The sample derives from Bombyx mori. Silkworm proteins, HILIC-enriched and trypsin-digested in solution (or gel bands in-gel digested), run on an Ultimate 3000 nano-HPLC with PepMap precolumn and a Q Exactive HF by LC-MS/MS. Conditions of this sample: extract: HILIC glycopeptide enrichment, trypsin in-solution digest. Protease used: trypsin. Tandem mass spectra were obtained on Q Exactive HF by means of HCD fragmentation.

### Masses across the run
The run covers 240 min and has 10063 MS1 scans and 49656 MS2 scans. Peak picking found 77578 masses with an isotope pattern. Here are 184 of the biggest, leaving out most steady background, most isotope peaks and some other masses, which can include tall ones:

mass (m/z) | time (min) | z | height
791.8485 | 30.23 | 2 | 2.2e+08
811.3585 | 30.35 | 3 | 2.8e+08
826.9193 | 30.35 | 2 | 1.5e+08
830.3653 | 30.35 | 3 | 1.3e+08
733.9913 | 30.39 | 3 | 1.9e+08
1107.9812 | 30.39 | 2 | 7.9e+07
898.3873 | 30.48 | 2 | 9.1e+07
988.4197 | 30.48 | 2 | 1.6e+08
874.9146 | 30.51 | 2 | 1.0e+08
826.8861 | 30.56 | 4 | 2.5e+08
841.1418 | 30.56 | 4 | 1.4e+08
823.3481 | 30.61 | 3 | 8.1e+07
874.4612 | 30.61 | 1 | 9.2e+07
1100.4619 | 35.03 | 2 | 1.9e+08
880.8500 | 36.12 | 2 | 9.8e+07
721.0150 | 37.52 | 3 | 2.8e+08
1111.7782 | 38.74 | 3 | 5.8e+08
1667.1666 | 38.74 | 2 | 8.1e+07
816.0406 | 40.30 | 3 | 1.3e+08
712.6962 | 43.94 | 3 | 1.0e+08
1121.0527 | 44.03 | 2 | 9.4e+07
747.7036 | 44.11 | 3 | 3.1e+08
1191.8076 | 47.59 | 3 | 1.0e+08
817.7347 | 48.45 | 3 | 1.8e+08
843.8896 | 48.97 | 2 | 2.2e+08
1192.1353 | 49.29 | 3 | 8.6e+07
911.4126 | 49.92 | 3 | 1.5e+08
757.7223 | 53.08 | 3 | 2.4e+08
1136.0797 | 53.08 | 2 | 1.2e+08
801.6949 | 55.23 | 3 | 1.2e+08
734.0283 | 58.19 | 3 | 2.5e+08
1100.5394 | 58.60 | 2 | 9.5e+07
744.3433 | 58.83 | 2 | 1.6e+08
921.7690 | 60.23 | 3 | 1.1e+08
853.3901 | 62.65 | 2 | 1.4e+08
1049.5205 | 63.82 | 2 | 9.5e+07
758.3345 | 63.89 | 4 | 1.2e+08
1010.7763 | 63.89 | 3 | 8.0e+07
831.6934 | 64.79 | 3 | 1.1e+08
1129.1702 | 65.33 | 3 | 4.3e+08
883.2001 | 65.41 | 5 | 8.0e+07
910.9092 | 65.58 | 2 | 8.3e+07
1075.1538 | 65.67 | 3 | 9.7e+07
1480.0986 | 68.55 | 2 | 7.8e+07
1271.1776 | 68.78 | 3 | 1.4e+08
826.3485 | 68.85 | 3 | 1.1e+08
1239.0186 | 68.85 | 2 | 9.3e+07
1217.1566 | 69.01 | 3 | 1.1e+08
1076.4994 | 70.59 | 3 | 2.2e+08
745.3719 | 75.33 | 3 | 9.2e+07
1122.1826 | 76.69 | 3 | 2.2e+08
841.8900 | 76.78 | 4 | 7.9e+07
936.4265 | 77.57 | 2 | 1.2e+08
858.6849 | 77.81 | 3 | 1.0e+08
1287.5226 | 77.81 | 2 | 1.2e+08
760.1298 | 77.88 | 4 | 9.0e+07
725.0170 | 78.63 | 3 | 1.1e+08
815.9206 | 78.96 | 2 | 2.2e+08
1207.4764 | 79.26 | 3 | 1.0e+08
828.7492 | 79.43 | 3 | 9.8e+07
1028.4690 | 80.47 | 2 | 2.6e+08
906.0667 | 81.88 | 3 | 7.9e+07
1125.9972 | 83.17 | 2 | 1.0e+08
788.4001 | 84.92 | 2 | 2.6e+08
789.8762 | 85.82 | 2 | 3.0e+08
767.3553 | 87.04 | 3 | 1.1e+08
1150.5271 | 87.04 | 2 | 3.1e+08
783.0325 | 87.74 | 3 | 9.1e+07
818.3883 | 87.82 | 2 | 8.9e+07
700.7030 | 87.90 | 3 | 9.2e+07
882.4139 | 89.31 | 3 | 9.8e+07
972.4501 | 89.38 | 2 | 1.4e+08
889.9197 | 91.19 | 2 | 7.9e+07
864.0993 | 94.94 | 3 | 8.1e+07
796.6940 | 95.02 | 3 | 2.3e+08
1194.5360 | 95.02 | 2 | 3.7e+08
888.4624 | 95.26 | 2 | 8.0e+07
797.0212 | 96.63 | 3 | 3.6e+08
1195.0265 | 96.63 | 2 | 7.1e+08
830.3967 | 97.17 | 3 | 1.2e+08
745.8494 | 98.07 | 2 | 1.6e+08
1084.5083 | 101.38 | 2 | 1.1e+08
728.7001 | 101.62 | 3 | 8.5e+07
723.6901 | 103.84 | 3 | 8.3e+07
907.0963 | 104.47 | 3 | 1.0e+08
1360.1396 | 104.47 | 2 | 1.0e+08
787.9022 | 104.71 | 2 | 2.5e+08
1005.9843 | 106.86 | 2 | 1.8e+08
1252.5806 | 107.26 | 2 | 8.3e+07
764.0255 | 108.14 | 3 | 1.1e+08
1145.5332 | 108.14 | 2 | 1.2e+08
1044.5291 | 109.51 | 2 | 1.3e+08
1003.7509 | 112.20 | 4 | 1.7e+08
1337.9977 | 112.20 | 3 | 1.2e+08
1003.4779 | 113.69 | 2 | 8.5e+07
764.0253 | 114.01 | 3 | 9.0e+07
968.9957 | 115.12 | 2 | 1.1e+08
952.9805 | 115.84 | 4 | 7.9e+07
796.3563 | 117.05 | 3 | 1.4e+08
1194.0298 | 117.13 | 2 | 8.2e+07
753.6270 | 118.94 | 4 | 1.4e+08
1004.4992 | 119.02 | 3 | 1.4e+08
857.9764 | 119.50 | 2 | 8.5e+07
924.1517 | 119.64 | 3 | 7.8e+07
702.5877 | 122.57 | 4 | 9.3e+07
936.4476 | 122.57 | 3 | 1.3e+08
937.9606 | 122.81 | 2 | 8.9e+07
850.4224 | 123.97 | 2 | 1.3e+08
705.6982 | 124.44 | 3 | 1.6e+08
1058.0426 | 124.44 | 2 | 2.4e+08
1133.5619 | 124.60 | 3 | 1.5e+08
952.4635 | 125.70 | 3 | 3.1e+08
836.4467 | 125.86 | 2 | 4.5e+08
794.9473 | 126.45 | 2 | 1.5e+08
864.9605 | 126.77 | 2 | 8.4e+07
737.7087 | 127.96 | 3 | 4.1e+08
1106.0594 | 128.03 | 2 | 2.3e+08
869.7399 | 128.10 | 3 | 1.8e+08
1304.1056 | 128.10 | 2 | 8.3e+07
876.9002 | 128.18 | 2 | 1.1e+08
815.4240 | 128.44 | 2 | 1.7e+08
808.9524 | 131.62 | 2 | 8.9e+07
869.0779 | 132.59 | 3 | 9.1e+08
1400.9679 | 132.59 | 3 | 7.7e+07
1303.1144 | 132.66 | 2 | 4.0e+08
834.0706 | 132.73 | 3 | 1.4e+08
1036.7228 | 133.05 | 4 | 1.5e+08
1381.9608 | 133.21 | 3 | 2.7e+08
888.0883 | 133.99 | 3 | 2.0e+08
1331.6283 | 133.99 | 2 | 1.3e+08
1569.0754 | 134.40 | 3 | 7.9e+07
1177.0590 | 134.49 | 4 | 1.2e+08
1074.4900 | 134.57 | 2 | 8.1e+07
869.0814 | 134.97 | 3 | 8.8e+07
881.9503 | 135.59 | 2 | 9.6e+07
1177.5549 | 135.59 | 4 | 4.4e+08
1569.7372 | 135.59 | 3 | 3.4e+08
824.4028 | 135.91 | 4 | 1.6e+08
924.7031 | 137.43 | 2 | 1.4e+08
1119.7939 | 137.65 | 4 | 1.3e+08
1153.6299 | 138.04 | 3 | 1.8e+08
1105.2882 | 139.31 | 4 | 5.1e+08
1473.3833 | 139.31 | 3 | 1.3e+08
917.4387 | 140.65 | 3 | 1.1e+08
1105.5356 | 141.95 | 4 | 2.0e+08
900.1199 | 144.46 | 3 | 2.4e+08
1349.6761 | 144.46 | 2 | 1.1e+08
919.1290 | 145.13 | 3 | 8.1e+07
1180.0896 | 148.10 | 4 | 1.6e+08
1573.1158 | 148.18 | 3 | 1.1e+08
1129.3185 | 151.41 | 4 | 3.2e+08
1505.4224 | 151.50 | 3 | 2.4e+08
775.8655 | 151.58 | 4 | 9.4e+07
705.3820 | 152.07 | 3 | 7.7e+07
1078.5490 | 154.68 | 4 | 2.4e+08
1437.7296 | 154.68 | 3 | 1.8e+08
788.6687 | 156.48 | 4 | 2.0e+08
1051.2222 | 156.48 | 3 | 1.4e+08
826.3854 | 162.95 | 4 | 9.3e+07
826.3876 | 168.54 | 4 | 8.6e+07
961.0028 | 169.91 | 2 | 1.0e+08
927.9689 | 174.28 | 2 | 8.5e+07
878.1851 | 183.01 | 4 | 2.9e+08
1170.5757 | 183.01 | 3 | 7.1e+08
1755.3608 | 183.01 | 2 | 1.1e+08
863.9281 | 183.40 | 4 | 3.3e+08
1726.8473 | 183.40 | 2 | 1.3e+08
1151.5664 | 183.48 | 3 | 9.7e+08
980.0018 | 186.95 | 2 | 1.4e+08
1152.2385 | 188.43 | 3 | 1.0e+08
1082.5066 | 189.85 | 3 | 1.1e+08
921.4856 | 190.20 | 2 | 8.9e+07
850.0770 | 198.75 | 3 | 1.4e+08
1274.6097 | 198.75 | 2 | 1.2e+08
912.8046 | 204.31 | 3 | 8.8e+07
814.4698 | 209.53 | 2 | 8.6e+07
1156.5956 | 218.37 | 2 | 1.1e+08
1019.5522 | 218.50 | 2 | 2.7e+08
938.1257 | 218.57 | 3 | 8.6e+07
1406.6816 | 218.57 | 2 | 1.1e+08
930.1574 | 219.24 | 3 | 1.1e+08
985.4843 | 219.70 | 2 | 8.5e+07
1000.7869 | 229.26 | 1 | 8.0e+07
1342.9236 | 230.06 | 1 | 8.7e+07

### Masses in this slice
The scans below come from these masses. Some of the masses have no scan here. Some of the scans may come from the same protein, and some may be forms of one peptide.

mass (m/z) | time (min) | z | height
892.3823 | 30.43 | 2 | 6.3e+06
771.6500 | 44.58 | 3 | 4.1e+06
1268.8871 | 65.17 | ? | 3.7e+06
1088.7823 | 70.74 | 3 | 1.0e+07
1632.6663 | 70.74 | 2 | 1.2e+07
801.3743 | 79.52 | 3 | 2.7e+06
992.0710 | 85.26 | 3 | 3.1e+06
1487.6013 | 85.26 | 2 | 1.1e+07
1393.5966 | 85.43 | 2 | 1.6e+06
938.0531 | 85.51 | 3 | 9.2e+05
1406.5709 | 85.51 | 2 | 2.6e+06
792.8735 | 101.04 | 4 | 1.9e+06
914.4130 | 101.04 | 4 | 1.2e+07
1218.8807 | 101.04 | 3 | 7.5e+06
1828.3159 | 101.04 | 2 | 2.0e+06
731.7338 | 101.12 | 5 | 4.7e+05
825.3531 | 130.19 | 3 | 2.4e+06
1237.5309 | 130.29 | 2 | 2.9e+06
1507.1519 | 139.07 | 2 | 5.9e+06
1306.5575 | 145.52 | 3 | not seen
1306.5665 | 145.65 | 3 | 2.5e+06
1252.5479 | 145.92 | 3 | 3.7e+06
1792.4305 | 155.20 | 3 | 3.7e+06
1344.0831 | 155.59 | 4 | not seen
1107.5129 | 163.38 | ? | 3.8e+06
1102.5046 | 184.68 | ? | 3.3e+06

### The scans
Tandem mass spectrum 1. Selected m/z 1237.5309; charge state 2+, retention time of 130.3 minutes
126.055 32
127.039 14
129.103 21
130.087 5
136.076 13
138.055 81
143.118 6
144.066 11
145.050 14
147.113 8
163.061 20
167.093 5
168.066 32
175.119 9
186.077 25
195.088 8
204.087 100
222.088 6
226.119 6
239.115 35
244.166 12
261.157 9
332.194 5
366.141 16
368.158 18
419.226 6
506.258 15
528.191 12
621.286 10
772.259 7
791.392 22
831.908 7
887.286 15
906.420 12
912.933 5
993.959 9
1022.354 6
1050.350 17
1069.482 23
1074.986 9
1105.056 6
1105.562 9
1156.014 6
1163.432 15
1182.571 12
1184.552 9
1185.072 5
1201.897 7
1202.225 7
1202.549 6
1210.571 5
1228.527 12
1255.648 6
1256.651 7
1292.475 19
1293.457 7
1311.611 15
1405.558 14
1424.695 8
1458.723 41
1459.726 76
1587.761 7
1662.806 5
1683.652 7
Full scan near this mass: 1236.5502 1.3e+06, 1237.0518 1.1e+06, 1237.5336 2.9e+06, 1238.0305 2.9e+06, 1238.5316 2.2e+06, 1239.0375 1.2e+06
Fragment annotation:
y1	147.113
y2	261.157
y3	332.194
y4	419.226
y5	506.258
y6	621.286
y8	791.392
y9	906.420
y10	1069.482
y11	1182.571
y12	1311.611
y13	1424.695
y14	1587.761
b2	239.115
b3	368.158
b4	528.191
b6	772.259
b7	887.286
b8	1050.350
b9	1163.432
b10	1292.475
b11	1405.558
b13	1683.652
y1-18	129.103
y1-17	130.087
a8	1022.354
precursor-18(2+)	1228.527
immonium Y	136.076
Peptide: THEC(+57.02)EDDYIEIYDGLDSSANK, 99%
Source protein: Cubilin (A0A8R2R269)

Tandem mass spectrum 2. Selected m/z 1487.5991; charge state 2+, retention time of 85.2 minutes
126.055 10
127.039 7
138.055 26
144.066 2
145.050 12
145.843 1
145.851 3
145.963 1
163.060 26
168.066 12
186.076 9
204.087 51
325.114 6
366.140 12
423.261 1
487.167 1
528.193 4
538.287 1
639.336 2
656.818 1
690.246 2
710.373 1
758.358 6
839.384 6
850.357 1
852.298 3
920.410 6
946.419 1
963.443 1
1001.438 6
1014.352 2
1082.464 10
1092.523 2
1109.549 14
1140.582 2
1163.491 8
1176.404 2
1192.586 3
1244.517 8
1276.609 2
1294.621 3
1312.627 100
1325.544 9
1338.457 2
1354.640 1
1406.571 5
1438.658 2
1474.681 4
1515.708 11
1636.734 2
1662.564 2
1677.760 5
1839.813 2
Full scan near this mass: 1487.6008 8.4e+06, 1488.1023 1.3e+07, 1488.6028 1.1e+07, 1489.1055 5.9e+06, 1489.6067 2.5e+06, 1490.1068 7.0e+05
Fragment annotation:
y3	423.261
y4	538.287
y5	639.336
y6	710.373
b8	850.357
b9	963.443
b9-17	946.419
oxonium HexNAc fragment	138.055
oxonium HexNAc fragment	144.066
oxonium HexNAc-2H2O	168.066
oxonium HexNAc-H2O	186.076
oxonium HexNAc	204.087
oxonium HexHexNAc	366.140
oxonium Hex2HexNAc	528.193
Y1(2+)	656.818
Y2(2+)	758.358
Y3(2+)	839.384
Y4(2+)	920.410
Y5(2+)	1001.438
Y0	1109.549
Y1	1312.627
Y2	1515.708
Y3	1677.760
Y4	1839.813
Peptide: GDIN(+1864.63)ATDYLK, 90%
Source protein: Cubilin (A0A8R2R269)

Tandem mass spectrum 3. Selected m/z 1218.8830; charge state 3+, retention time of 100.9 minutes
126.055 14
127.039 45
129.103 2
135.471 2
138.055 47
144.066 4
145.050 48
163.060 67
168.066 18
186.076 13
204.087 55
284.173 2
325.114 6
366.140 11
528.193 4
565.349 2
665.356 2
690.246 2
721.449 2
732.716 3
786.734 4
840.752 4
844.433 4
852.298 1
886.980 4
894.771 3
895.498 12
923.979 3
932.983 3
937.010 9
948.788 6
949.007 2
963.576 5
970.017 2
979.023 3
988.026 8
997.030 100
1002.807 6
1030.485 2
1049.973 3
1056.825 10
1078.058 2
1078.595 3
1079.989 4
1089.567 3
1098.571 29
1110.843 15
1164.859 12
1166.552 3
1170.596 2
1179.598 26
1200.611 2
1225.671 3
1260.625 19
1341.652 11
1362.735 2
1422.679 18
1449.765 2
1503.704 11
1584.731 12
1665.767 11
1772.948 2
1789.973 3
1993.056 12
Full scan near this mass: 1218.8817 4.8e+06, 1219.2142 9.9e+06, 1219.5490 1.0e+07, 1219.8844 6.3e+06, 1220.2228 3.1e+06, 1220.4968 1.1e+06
Fragment annotation:
y2	284.173
y5	565.349
y6	721.449
y8	963.576
y9	1078.595
y10	1225.671
y11	1362.735
y12	1449.765
y1-18	129.103
oxonium HexNAc fragment	138.055
oxonium HexNAc fragment	144.066
oxonium HexNAc-2H2O	168.066
oxonium HexNAc-H2O	186.076
oxonium HexNAc	204.087
oxonium HexHexNAc	366.140
oxonium Hex2HexNAc	528.193
Y2(3+)	732.716
Y3(3+)	786.734
Y4(3+)	840.752
Y5(3+)	894.771
Y0(2+)	895.498
Y1(2+)	997.030
Y2(2+)	1098.571
Y3(2+)	1179.598
Y4(2+)	1260.625
Y5(2+)	1341.652
Y0	1789.973
Y1	1993.056
Peptide: LNISHFDLERPIAHK carrying about 1865 Da of N-glycan of unsettled composition, 90%
Source protein: Cubilin (A0A8R2R269)

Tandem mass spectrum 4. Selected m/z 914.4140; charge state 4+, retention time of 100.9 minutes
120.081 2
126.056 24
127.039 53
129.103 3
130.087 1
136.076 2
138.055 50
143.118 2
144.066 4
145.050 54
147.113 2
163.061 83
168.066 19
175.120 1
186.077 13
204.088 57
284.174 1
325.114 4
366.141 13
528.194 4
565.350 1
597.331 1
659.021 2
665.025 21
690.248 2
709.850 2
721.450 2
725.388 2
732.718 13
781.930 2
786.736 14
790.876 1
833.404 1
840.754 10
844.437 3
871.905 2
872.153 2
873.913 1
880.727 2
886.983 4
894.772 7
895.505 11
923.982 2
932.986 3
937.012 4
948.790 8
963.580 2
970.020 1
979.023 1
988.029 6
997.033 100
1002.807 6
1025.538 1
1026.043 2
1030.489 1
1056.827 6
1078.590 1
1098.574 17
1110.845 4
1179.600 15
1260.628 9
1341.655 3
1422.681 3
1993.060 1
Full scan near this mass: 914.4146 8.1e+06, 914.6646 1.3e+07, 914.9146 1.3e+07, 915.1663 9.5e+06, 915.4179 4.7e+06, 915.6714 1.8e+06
Fragment annotation:
y1	147.113
y2	284.174
y5	565.350
y6	721.450
y8	963.580
y12(2+)	725.388
y13(2+)	781.930
y1-18	129.103
y1-17	130.087
oxonium HexNAc fragment	138.055
oxonium HexNAc fragment	144.066
oxonium HexNAc-2H2O	168.066
oxonium HexNAc-H2O	186.077
oxonium HexNAc	204.088
oxonium HexHexNAc	366.141
oxonium Hex2HexNAc	528.194
Y0(3+)	597.331
Y1(3+)	665.025
Y2(3+)	732.718
Y3(3+)	786.736
Y4(3+)	840.754
Y5(3+)	894.772
Y1(2+)	997.033
Y2(2+)	1098.574
Y3(2+)	1179.600
Y4(2+)	1260.628
Y5(2+)	1341.655
Y1	1993.060
immonium F	120.081
Peptide: LNISHFDLERPIAHK plus an N-glycan near 1865 Da; its composition is open, 90%
Source protein: Cubilin (A0A8R2R269)

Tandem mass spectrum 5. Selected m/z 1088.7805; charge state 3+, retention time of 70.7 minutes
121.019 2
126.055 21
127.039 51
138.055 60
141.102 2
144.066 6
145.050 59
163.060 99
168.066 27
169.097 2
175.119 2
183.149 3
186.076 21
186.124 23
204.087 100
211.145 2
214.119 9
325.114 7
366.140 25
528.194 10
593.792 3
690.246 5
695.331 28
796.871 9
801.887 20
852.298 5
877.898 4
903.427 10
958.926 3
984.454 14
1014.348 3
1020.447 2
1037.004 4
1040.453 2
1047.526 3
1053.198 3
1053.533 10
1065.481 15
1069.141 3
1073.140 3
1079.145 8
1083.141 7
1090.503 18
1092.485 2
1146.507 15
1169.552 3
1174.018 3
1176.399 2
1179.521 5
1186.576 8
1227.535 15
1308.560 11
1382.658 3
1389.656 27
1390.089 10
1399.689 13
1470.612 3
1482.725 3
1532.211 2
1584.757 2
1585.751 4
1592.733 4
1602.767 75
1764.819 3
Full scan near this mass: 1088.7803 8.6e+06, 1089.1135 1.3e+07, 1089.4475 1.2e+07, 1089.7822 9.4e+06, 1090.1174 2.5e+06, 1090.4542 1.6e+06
Fragment annotation: no assignments
Peptide: unknown

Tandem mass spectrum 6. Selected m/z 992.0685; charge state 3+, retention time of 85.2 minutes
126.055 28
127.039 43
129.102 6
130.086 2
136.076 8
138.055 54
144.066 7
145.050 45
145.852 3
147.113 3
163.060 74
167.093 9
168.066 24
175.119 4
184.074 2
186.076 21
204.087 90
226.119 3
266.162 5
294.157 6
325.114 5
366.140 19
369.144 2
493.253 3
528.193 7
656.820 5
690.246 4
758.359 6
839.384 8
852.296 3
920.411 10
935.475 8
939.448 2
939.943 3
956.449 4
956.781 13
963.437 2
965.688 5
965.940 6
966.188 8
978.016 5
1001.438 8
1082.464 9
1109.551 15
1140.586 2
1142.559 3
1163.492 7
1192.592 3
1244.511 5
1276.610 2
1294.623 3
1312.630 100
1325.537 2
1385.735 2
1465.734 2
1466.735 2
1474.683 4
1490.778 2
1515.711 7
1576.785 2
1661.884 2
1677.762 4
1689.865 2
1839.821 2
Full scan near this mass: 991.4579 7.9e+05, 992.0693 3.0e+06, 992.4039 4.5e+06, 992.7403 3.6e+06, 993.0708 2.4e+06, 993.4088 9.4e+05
Fragment annotation: no assignments
Peptide: not identified

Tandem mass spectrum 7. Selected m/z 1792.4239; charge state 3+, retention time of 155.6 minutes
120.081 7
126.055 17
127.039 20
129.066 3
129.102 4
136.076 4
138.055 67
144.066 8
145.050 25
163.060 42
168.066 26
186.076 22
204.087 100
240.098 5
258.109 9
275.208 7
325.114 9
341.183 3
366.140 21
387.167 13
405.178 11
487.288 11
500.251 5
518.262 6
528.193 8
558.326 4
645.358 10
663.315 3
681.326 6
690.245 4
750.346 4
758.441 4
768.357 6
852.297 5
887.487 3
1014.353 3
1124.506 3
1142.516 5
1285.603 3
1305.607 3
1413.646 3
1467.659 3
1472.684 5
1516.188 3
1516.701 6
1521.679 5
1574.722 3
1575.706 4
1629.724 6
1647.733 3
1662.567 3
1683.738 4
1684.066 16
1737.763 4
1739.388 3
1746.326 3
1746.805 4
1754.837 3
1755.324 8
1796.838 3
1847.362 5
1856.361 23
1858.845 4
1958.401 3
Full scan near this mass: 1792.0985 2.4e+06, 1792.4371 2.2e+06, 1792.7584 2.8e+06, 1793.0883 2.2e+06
Fragment annotation:
y2	275.208
y4	487.288
y5	558.326
y6	645.358
y7	758.441
y8	887.487
b2	258.109
b3	405.178
b4	518.262
b5	681.326
b6	768.357
b9	1142.516
y1-18	129.102
b2-18	240.098
b3-18	387.167
b4-18	500.251
b5-18	663.315
b6-18	750.346
b9-18	1124.506
oxonium HexNAc fragment	138.055
oxonium HexNAc fragment	144.066
oxonium HexNAc-2H2O	168.066
oxonium HexNAc-H2O	186.076
oxonium HexNAc	204.087
oxonium HexHexNAc	366.140
oxonium Hex2HexNAc	528.193
Y2(3+)	1305.607
Y4(3+)	1413.646
Y5(3+)	1467.659
Y1(2+)	1856.361
internal-PDK	341.183
immonium F	120.081
immonium Y	136.076
Peptide: EQFLYSPNYPDEYPNLLN(+1864.63)C(+57.02)TYEISAPDKK via the M+2 peak, 90%
Source protein: Cubilin (A0A8R2R269)

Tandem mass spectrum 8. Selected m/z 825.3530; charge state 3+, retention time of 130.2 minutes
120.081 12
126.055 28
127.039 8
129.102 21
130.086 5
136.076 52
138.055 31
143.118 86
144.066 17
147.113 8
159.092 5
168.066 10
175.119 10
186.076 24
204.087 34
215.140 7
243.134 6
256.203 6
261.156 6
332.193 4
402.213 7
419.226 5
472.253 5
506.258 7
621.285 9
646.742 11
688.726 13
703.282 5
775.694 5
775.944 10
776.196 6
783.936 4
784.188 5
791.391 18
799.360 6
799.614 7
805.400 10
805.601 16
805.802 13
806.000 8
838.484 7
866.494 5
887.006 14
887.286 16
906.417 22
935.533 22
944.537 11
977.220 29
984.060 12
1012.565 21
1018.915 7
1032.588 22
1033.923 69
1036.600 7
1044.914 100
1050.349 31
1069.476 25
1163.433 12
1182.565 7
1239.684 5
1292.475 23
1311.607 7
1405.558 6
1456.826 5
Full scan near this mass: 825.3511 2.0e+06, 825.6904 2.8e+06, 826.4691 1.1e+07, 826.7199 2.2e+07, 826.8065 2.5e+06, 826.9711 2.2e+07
Same neutral mass as scan 1, in a different charge state and at about the same time. Recurring here: scan 1's y4, y5, y6, y8, y9, y10, y11 and y12.
Fragment annotation:
y1	147.113
y2	261.156
y3	332.193
y4	419.226
y5	506.258
y6	621.285
y8	791.391
y9	906.417
y10	1069.476
y11	1182.565
y12	1311.607
b7	887.286
b8	1050.349
b9	1163.433
b10	1292.475
b10(2+)	646.742
b11	1405.558
b11(2+)	703.282
y1-18	129.102
y1-17	130.086
immonium Y	136.076
Peptide: THEC(+57.02)EDDYIEIYDGLDSSANK, 99%
Source protein: Cubilin (A0A8R2R269)

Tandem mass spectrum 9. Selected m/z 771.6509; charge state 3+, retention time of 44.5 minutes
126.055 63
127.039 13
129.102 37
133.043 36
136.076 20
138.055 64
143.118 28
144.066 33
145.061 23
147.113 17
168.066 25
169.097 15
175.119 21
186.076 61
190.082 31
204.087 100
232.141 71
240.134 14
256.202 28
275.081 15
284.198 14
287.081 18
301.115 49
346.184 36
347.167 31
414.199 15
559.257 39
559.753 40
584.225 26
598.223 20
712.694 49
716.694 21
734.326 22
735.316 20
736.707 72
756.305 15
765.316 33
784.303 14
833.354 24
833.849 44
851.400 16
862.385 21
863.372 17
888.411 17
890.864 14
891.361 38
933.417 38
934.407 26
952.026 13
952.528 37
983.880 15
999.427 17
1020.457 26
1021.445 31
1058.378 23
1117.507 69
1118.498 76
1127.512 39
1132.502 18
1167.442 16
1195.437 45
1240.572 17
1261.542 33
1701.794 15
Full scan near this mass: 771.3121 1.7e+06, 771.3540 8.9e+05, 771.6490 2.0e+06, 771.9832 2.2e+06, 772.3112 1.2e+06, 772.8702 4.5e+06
Fragment annotation:
y1	175.119
y2	232.141
y3	347.167
y6	735.316
y7	863.372
y8	934.407
y9	1021.445
y10	1118.498
y10(2+)	559.753
y14(2+)	765.316
y15(2+)	833.849
y16(2+)	891.361
b2	145.061
b7	784.303
b10	1058.378
b11	1195.437
b11(2+)	598.223
b18(2+)	983.880
y14-18(2+)	756.305
b3-18	287.081
a11	1167.442
internal-GGC(+57.02)	275.081
immonium C(cam)	133.043
Peptide: GSC(+57.02)NLDHGGC(+57.02)HPSAQC(+57.02)IDN(+0.98)GR, 90%
Source protein: Cubilin (A0A8R2R269)

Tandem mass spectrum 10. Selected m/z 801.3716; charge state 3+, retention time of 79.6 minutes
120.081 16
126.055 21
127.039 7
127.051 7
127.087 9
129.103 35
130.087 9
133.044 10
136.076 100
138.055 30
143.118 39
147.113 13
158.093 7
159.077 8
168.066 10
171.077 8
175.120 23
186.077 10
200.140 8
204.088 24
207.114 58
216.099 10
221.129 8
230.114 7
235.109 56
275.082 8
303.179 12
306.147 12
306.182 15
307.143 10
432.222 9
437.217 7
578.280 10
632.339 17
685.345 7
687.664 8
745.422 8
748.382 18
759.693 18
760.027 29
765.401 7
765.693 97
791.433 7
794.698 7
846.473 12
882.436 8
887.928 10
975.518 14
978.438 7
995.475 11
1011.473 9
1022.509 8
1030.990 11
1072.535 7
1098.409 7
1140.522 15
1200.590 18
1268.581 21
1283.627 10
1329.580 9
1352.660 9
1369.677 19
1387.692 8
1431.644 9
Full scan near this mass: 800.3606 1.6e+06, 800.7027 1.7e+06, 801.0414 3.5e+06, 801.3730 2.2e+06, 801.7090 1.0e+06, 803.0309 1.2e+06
Fragment annotation:
y1	147.113
y7	1011.473
y10	1352.660
y1-18	129.103
y1-17	130.087
immonium F	120.081
immonium C(cam)	133.044
immonium Y	136.076
Peptide: SPN(+0.98)YPNPYDIDLNC(+57.02)KWEFK via the M+1 peak, 30%; SPNYPN(+0.98)PYDIDLNC(+57.02)KWEFK via the M+1 peak, 20%; SPNYPNPYDIDLNC(+57.02)KWEFK via the M+2 peak, 10%
Source protein: Cubilin (A0A8R2R269), if the peptide is right

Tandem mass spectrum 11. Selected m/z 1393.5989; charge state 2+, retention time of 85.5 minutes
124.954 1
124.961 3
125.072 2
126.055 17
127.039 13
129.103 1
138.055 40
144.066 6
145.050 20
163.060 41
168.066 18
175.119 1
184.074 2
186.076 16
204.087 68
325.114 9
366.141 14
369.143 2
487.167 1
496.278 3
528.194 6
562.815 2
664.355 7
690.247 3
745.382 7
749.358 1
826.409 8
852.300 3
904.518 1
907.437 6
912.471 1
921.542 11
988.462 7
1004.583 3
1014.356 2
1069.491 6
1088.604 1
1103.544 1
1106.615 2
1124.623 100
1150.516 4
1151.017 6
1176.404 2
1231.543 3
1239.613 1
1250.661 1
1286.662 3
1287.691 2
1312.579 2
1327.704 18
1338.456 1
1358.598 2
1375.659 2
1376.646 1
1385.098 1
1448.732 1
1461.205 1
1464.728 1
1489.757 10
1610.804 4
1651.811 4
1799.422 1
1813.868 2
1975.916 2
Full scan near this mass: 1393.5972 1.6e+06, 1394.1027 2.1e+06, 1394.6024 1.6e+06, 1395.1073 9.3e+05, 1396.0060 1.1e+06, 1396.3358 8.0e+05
Fragment annotation: no assignments
Peptide: unassigned

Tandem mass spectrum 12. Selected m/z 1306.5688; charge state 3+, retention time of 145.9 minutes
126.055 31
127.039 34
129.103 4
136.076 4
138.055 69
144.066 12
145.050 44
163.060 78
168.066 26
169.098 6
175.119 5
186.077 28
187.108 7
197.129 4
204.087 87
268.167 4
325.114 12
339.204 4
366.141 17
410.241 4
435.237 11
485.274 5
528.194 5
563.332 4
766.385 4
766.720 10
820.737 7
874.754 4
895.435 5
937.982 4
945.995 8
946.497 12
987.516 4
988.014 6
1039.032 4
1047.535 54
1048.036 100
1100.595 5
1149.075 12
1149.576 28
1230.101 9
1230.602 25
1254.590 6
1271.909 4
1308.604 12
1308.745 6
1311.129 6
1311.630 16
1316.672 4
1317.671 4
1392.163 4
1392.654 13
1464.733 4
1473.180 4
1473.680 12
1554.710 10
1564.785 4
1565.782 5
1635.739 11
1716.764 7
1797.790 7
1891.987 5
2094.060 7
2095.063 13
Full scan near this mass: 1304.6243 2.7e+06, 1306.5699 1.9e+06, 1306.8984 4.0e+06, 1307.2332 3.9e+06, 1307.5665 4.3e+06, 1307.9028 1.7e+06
Fragment annotation:
y1	175.119
y3	435.237
y4	563.332
y8	1100.595
y10	1316.672
y12	1564.785
b4-18	410.241
b11-17	1311.630
oxonium HexNAc fragment	138.055
oxonium HexNAc fragment	144.066
oxonium HexNAc-2H2O	168.066
oxonium HexNAc-H2O	186.077
oxonium HexNAc	204.087
oxonium HexHexNAc	366.141
oxonium Hex2HexNAc	528.194
Y2(3+)	766.385
Y0(2+)	945.995
Y1(2+)	1047.535
Y2(2+)	1149.075
Y3(2+)	1230.101
Y4(2+)	1311.129
Y5(2+)	1392.163
Y1	2094.060
immonium Y	136.076
Y2(3+)+i	766.720
Y0(2+)+i	946.497
Y1(2+)+i	1048.036
Y2(2+)+i	1149.576
Y3(2+)+i	1230.602
y10+i	1317.671
Y5(2+)+i	1392.654
y12+i	1565.782
Y1+i	2095.063
Peptide: INVTFTDFNLYKPYR with an N-glycan of about 2027 Da, composition not settled, 90%
Source protein: Cubilin (A0A8R2R269)

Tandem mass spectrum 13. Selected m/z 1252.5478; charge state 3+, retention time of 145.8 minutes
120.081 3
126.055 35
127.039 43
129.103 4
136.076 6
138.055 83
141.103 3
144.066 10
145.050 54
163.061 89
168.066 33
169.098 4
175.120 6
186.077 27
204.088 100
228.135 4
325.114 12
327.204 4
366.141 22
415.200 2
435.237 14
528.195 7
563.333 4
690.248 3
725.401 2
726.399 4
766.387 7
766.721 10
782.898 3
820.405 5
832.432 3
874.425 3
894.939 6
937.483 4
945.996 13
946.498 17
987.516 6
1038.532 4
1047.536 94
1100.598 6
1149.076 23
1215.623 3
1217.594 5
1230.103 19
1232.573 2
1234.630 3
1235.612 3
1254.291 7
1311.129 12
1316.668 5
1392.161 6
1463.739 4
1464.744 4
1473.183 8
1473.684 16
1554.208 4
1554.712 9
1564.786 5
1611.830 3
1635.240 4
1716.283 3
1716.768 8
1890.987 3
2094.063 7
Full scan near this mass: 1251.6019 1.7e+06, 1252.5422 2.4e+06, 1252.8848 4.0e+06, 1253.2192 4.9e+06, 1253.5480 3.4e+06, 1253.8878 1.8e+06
Fragment annotation:
y1	175.120
y3	435.237
y4	563.333
y5	726.399
y8	1100.598
y9	1215.623
y10	1316.668
y11	1463.739
y12	1564.786
y12(2+)	782.898
y13(2+)	832.432
b2	228.135
b3	327.204
oxonium HexNAc fragment	138.055
oxonium HexNAc fragment	144.066
oxonium HexNAc-2H2O	168.066
oxonium HexNAc-H2O	186.077
oxonium HexNAc	204.088
oxonium HexHexNAc	366.141
oxonium Hex2HexNAc	528.195
Y2(3+)	766.387
Y3(3+)	820.405
Y4(3+)	874.425
Y0(2+)	945.996
Y1(2+)	1047.536
Y2(2+)	1149.076
Y3(2+)	1230.103
Y4(2+)	1311.129
Y5(2+)	1392.161
Y0	1890.987
Y1	2094.063
immonium F	120.081
immonium Y	136.076
Y2(3+)+i	766.721
Y0(2+)+i	946.498
y11+i	1464.744
Peptide: IN(+1864.63)VTFTDFNLYKPYR, 90%
Source protein: Cubilin (A0A8R2R269)

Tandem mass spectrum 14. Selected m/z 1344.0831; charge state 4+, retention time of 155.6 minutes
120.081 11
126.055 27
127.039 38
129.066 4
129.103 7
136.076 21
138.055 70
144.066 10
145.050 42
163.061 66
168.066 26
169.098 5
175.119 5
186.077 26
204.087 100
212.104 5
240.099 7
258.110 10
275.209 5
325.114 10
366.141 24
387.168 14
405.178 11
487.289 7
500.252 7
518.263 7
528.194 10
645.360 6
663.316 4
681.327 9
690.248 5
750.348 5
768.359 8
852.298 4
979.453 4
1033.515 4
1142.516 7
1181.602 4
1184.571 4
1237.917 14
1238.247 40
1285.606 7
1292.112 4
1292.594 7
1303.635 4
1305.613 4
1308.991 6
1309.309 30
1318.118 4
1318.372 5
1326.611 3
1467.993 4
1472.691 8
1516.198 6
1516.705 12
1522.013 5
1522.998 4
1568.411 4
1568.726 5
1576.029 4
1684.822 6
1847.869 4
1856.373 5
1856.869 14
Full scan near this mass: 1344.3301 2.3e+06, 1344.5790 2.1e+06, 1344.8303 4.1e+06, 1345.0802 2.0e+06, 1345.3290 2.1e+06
Fragment annotation:
y2	275.209
y4	487.289
y6	645.360
b2	258.110
b3	405.178
b4	518.263
b5	681.327
b6	768.359
b8	979.453
b9	1142.516
y1-18	129.103
y9-17	1033.515
b2-18	240.099
b3-18	387.168
b4-18	500.252
b5-18	663.316
b6-18	750.348
oxonium HexNAc fragment	138.055
oxonium HexNAc fragment	144.066
oxonium HexNAc-2H2O	168.066
oxonium HexNAc-H2O	186.077
oxonium HexNAc	204.087
oxonium HexHexNAc	366.141
oxonium Hex2HexNAc	528.194
Y1(3+)	1237.917
Y2(3+)	1305.613
Y1(2+)	1856.373
internal-AP	169.098
internal-PN	212.104
immonium F	120.081
immonium Y	136.076
Y1(3+)+i	1238.247
Y1(2+)+i	1856.869
Peptide: EQFLYSPNYPDEYPNLLNC(+57.02)TYEISAPDKK carrying about 1865 Da of N-glycan of unsettled composition, 90%
Source protein: Cubilin (A0A8R2R269)

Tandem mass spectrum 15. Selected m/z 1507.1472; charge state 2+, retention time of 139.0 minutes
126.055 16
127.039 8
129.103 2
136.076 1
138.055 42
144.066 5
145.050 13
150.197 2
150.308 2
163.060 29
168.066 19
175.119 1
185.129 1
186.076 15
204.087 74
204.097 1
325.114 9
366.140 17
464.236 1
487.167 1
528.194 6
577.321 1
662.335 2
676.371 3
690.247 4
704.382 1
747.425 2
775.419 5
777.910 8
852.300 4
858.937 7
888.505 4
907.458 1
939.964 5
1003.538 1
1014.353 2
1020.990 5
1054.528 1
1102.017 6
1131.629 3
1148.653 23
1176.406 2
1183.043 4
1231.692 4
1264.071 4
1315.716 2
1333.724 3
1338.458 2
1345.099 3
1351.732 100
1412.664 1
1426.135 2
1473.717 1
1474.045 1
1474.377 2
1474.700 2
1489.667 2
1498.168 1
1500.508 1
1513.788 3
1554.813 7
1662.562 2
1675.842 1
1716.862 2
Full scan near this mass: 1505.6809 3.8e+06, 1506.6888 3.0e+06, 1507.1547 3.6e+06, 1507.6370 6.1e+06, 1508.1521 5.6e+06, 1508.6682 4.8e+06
Fragment annotation:
y6	704.382
b2	185.129
b6	662.335
b7	775.419
b8	888.505
y1-18	129.103
a7	747.425
oxonium HexNAc fragment	138.055
oxonium HexNAc fragment	144.066
oxonium HexNAc-2H2O	168.066
oxonium HexNAc-H2O	186.076
oxonium HexNAc	204.087
oxonium HexHexNAc	366.140
oxonium Hex2HexNAc	528.194
Y1(2+)	676.371
Y2(2+)	777.910
Y3(2+)	858.937
Y4(2+)	939.964
Y5(2+)	1020.990
Y0	1148.653
Y1	1351.732
Y2	1554.813
Y3	1716.862
Peptide: IALFC(+57.02)GLIN(+1864.63)K, 90%
Source protein: Cubilin (A0A8R2R269)

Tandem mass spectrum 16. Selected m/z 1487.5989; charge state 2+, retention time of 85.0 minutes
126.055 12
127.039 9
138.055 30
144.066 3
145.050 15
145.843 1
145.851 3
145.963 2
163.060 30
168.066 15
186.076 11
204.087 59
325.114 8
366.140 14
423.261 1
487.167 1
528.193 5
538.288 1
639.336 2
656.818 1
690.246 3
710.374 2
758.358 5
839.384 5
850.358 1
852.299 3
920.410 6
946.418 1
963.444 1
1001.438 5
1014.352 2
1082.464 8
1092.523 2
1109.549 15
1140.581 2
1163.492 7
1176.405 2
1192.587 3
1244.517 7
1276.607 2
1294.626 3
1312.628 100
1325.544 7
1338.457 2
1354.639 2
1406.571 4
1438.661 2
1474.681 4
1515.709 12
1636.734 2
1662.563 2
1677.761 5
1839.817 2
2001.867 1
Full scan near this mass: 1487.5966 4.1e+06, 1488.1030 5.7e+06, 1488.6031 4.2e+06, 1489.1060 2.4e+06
Fragment annotation:
y3	423.261
y4	538.288
y5	639.336
y6	710.374
b8	850.358
b9	963.444
b9-17	946.418
oxonium HexNAc fragment	138.055
oxonium HexNAc fragment	144.066
oxonium HexNAc-2H2O	168.066
oxonium HexNAc-H2O	186.076
oxonium HexNAc	204.087
oxonium HexHexNAc	366.140
oxonium Hex2HexNAc	528.193
Y1(2+)	656.818
Y2(2+)	758.358
Y3(2+)	839.384
Y4(2+)	920.410
Y5(2+)	1001.438
Y0	1109.549
Y1	1312.628
Y2	1515.709
Y3	1677.761
Y4	1839.817
Y5	2001.867
Peptide: GDIN(+1864.63)ATDYLK, 90%
Source protein: Cubilin (A0A8R2R269)

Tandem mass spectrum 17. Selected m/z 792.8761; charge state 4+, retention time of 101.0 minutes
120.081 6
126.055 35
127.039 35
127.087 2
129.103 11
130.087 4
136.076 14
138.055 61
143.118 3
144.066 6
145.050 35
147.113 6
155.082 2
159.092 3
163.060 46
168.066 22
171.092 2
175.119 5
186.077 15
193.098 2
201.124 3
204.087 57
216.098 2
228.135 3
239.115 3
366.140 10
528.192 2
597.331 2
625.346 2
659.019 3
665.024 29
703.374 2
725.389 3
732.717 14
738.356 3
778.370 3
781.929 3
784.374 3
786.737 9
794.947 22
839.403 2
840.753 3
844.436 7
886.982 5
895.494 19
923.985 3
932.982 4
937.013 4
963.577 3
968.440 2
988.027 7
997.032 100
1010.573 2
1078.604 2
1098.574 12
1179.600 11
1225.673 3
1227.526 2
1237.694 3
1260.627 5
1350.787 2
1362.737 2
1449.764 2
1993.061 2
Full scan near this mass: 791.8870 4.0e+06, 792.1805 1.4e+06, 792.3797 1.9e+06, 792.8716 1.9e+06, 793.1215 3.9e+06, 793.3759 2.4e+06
Fragment annotation:
y1	147.113
y8	963.577
y9	1078.604
y10	1225.673
y11	1362.737
y12	1449.764
y12(2+)	725.389
y13(2+)	781.929
b2	228.135
y1-18	129.103
y1-17	130.087
oxonium HexNAc fragment	138.055
oxonium HexNAc fragment	144.066
oxonium HexNAc-2H2O	168.066
oxonium HexNAc-H2O	186.077
oxonium HexNAc	204.087
oxonium HexHexNAc	366.140
oxonium Hex2HexNAc	528.192
Y0(3+)	597.331
Y1(3+)	665.024
Y2(3+)	732.717
Y3(3+)	786.737
Y4(3+)	840.753
Y0(2+)	895.494
Y1(2+)	997.032
Y2(2+)	1098.574
Y3(2+)	1179.600
Y4(2+)	1260.627
Y1	1993.061
internal-IS	201.124
immonium F	120.081
Peptide: LNISHFDLERPIAHK, glycosylated (about 1379 Da of glycan, composition uncertain), 90%
Source protein: Cubilin (A0A8R2R269)

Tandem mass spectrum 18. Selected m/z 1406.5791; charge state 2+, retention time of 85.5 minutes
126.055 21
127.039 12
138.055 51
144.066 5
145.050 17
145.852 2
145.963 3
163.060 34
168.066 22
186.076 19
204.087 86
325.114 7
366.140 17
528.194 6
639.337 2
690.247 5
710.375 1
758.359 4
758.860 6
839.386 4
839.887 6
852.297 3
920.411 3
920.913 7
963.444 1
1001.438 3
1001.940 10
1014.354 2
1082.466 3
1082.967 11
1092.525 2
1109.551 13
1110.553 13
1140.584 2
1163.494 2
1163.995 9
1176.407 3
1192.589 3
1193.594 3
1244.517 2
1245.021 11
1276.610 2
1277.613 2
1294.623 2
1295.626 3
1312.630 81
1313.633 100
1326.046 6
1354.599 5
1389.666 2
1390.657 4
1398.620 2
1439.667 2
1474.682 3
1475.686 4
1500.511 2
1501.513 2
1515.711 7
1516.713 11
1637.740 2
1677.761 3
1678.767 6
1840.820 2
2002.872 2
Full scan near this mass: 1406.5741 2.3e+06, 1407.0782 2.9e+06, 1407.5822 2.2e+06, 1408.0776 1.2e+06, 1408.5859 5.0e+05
Fragment annotation:
y5	639.337
y6	710.375
b9	963.444
oxonium HexNAc fragment	138.055
oxonium HexNAc fragment	144.066
oxonium HexNAc-2H2O	168.066
oxonium HexNAc-H2O	186.076
oxonium HexNAc	204.087
oxonium HexHexNAc	366.140
oxonium Hex2HexNAc	528.194
Y2(2+)	758.359
Y3(2+)	839.386
Y4(2+)	920.411
Y5(2+)	1001.438
Y0	1109.551
Y1	1312.630
Y2	1515.711
Y3	1677.761
Y2(2+)+i	758.860
Y3(2+)+i	839.887
Y0+i	1110.553
Y1+i	1313.633
Y2+i	1516.713
Y3+i	1678.767
Peptide: GDINATDYLK, glycosylated (about 1703 Da of glycan, composition uncertain), 90%
Source protein: Cubilin (A0A8R2R269)

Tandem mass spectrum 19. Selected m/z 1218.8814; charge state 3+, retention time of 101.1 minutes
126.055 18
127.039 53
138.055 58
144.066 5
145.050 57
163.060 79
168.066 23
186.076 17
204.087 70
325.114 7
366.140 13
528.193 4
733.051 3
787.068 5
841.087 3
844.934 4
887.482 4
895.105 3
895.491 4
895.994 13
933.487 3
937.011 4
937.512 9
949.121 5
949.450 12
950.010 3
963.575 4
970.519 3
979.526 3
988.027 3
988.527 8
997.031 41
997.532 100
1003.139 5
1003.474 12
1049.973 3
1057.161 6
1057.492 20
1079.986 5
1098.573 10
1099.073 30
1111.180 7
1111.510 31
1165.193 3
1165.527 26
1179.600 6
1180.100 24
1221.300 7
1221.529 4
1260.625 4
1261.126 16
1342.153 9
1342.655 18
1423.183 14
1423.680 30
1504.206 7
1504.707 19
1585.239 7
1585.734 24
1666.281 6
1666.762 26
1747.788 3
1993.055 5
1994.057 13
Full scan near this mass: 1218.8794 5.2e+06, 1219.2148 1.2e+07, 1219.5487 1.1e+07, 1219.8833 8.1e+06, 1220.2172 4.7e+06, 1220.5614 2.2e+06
Fragment annotation: no assignments
Peptide: unassigned

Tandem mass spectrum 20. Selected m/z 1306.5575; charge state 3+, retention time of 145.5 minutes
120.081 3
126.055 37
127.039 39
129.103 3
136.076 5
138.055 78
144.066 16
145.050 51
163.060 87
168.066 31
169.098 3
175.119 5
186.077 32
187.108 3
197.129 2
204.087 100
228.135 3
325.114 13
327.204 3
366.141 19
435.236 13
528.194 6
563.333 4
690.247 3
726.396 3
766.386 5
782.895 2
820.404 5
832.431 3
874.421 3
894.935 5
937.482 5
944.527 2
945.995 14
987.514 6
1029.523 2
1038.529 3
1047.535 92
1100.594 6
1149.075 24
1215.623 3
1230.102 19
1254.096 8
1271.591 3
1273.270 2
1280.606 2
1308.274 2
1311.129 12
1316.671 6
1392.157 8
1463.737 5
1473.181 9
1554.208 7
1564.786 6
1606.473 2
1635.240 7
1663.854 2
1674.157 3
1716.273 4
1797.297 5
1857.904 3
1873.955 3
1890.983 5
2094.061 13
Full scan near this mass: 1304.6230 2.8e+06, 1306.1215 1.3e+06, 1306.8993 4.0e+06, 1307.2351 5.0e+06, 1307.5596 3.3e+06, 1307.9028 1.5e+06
Fragment annotation:
y1	175.119
y3	435.236
y4	563.333
y5	726.396
y8	1100.594
y9	1215.623
y10	1316.671
y11	1463.737
y12	1564.786
y12(2+)	782.895
y13	1663.854
y13(2+)	832.431
b2	228.135
b3	327.204
oxonium HexNAc fragment	138.055
oxonium HexNAc fragment	144.066
oxonium HexNAc-2H2O	168.066
oxonium HexNAc-H2O	186.077
oxonium HexNAc	204.087
oxonium HexHexNAc	366.141
oxonium Hex2HexNAc	528.194
Y2(3+)	766.386
Y3(3+)	820.404
Y4(3+)	874.421
Y0(2+)	945.995
Y1(2+)	1047.535
Y2(2+)	1149.075
Y3(2+)	1230.102
Y4(2+)	1311.129
Y5(2+)	1392.157
Y0	1890.983
Y1	2094.061
immonium F	120.081
immonium Y	136.076
Peptide: IN(+2026.69)VTFTDFNLYKPYR, 90%
Source protein: Cubilin (A0A8R2R269)

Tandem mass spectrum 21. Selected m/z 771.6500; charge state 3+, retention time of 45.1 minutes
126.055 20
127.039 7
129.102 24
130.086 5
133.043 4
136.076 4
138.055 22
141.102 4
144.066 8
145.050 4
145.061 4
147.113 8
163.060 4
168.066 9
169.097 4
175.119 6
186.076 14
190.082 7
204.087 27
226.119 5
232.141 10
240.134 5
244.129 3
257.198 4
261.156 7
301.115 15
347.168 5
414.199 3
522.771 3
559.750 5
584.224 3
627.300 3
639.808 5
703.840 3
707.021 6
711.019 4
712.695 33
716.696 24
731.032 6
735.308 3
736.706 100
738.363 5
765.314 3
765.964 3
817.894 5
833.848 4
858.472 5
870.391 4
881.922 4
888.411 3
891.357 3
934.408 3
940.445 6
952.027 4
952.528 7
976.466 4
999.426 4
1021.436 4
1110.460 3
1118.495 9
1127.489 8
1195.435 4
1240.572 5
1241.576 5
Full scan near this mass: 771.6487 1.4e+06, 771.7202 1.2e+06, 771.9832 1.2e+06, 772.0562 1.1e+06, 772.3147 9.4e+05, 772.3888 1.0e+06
The same precursor as scan 9. The peaks in common include that scan's y6, y8, y9, y10, y10(2+), y14(2+), y15(2+) and y16(2+).
Fragment annotation:
y1	175.119
y2	232.141
y3	347.168
y6	735.308
y8	934.408
y9	1021.436
y10	1118.495
y10(2+)	559.750
y14(2+)	765.314
y15(2+)	833.848
y16(2+)	891.357
b2	145.061
b11	1195.435
precursor-17(3+)	765.964
immonium C(cam)	133.043
Peptide: GSC(+57.02)NLDHGGC(+57.02)HPSAQC(+57.02)IDN(+0.98)GR, 90%
Source protein: Cubilin (A0A8R2R269)

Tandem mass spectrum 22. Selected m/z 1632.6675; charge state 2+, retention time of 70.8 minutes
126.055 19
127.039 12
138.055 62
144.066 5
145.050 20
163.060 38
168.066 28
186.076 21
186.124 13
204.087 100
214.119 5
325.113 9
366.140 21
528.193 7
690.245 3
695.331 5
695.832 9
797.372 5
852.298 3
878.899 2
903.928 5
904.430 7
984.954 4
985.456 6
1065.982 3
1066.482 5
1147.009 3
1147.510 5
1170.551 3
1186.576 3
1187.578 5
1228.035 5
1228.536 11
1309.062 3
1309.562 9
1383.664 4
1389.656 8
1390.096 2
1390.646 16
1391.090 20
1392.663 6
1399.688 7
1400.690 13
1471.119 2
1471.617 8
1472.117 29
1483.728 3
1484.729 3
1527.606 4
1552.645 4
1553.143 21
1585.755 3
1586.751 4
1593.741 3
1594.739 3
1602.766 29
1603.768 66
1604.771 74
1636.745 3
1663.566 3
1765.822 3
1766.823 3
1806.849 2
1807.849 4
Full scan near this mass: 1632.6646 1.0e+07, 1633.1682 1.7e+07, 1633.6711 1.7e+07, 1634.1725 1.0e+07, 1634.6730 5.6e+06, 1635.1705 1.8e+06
Fragment annotation: no assignments
Peptide: not identified

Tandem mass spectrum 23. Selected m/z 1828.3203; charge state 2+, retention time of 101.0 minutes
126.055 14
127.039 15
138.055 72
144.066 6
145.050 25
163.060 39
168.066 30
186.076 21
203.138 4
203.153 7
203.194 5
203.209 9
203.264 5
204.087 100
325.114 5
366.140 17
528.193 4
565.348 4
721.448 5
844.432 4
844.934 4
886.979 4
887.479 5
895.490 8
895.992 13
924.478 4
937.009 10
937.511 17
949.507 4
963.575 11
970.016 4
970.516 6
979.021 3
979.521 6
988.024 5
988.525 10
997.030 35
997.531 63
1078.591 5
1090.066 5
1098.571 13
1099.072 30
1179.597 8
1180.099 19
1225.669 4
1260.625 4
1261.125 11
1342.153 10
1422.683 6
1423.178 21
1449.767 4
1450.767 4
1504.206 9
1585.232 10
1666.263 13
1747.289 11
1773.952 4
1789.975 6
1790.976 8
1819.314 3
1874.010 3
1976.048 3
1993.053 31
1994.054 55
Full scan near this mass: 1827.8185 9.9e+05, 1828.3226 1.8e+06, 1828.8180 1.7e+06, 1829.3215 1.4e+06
Fragment annotation:
y5	565.348
y6	721.448
y8	963.575
y9	1078.591
y10	1225.669
y12	1449.767
oxonium HexNAc fragment	138.055
oxonium HexNAc fragment	144.066
oxonium HexNAc-2H2O	168.066
oxonium HexNAc-H2O	186.076
oxonium HexNAc	204.087
oxonium HexHexNAc	366.140
oxonium Hex2HexNAc	528.193
Y0(2+)	895.490
Y1(2+)	997.030
Y2(2+)	1098.571
Y3(2+)	1179.597
Y4(2+)	1260.625
Y0	1789.975
Y1	1993.053
Y0(2+)+i	895.992
Y1(2+)+i	997.531
Y2(2+)+i	1099.072
Y3(2+)+i	1180.099
Y4(2+)+i	1261.125
y12+i	1450.767
Y0+i	1790.976
Y1+i	1994.054
Peptide: LN(+1864.63)ISHFDLERPIAHK via the M+1 peak, 90%
Source protein: Cubilin (A0A8R2R269)

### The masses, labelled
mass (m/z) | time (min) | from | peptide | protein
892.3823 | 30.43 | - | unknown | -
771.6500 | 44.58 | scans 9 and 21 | GSC(+57.02)NLDHGGC(+57.02)HPSAQC(+57.02)IDN(+0.98)GR | Cubilin (A0A8R2R269)
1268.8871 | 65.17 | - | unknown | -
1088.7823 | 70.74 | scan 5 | unknown | -
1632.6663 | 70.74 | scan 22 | unknown | -
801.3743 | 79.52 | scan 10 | SPN(+0.98)YPNPYDIDLNC(+57.02)KWEFK via the M+1 peak (only a guess) | Cubilin (A0A8R2R269), if the peptide is right
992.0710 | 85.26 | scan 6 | unknown | -
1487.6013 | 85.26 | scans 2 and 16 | GDIN(+1864.63)ATDYLK | Cubilin (A0A8R2R269)
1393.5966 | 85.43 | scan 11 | unknown | -
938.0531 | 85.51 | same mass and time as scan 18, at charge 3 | GDINATDYLK with an N-glycan of about 1703 Da, composition not settled | Cubilin (A0A8R2R269)
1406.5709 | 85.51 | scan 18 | GDINATDYLK with an N-glycan of about 1703 Da, composition not settled | Cubilin (A0A8R2R269)
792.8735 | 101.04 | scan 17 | LNISHFDLERPIAHK, glycosylated (about 1379 Da of glycan, composition uncertain) | Cubilin (A0A8R2R269)
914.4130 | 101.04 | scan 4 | LNISHFDLERPIAHK, glycosylated (about 1865 Da of glycan, composition uncertain) | Cubilin (A0A8R2R269)
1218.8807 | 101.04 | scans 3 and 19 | LNISHFDLERPIAHK carrying about 1865 Da of N-glycan of unsettled composition | Cubilin (A0A8R2R269)
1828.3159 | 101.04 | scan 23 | LN(+1864.63)ISHFDLERPIAHK via the M+1 peak | Cubilin (A0A8R2R269)
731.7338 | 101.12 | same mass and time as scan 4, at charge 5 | LNISHFDLERPIAHK, glycosylated (about 1865 Da of glycan, composition uncertain) | Cubilin (A0A8R2R269)
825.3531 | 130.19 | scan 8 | THEC(+57.02)EDDYIEIYDGLDSSANK | Cubilin (A0A8R2R269)
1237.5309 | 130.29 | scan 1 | THEC(+57.02)EDDYIEIYDGLDSSANK | Cubilin (A0A8R2R269)
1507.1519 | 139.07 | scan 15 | IALFC(+57.02)GLIN(+1864.63)K | Cubilin (A0A8R2R269)
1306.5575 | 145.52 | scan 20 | IN(+2026.69)VTFTDFNLYKPYR | Cubilin (A0A8R2R269)
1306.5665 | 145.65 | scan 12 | INVTFTDFNLYKPYR with an N-glycan of about 2027 Da, composition not settled | Cubilin (A0A8R2R269)
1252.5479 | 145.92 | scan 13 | IN(+1864.63)VTFTDFNLYKPYR | Cubilin (A0A8R2R269)
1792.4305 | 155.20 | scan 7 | EQFLYSPNYPDEYPNLLN(+1864.63)C(+57.02)TYEISAPDKK via the M+2 peak | Cubilin (A0A8R2R269)
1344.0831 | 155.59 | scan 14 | EQFLYSPNYPDEYPNLLNC(+57.02)TYEISAPDKK plus an N-glycan near 1865 Da; its composition is open | Cubilin (A0A8R2R269)
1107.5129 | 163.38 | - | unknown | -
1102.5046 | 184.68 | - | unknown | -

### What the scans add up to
- Scans 1, 2, 3, 4, 7, 8, 9, 12, 13, 14, 15, 16, 17, 18, 20, 21 and 23: 7 peptides of Cubilin (A0A8R2R269). These scans cover residues 360-380, 1123-1137, 1252-1272, 1354-1368, 2125-2134, 2992-3020 and 3165-3174 of its 3726 residues. Scan 10 may belong here too.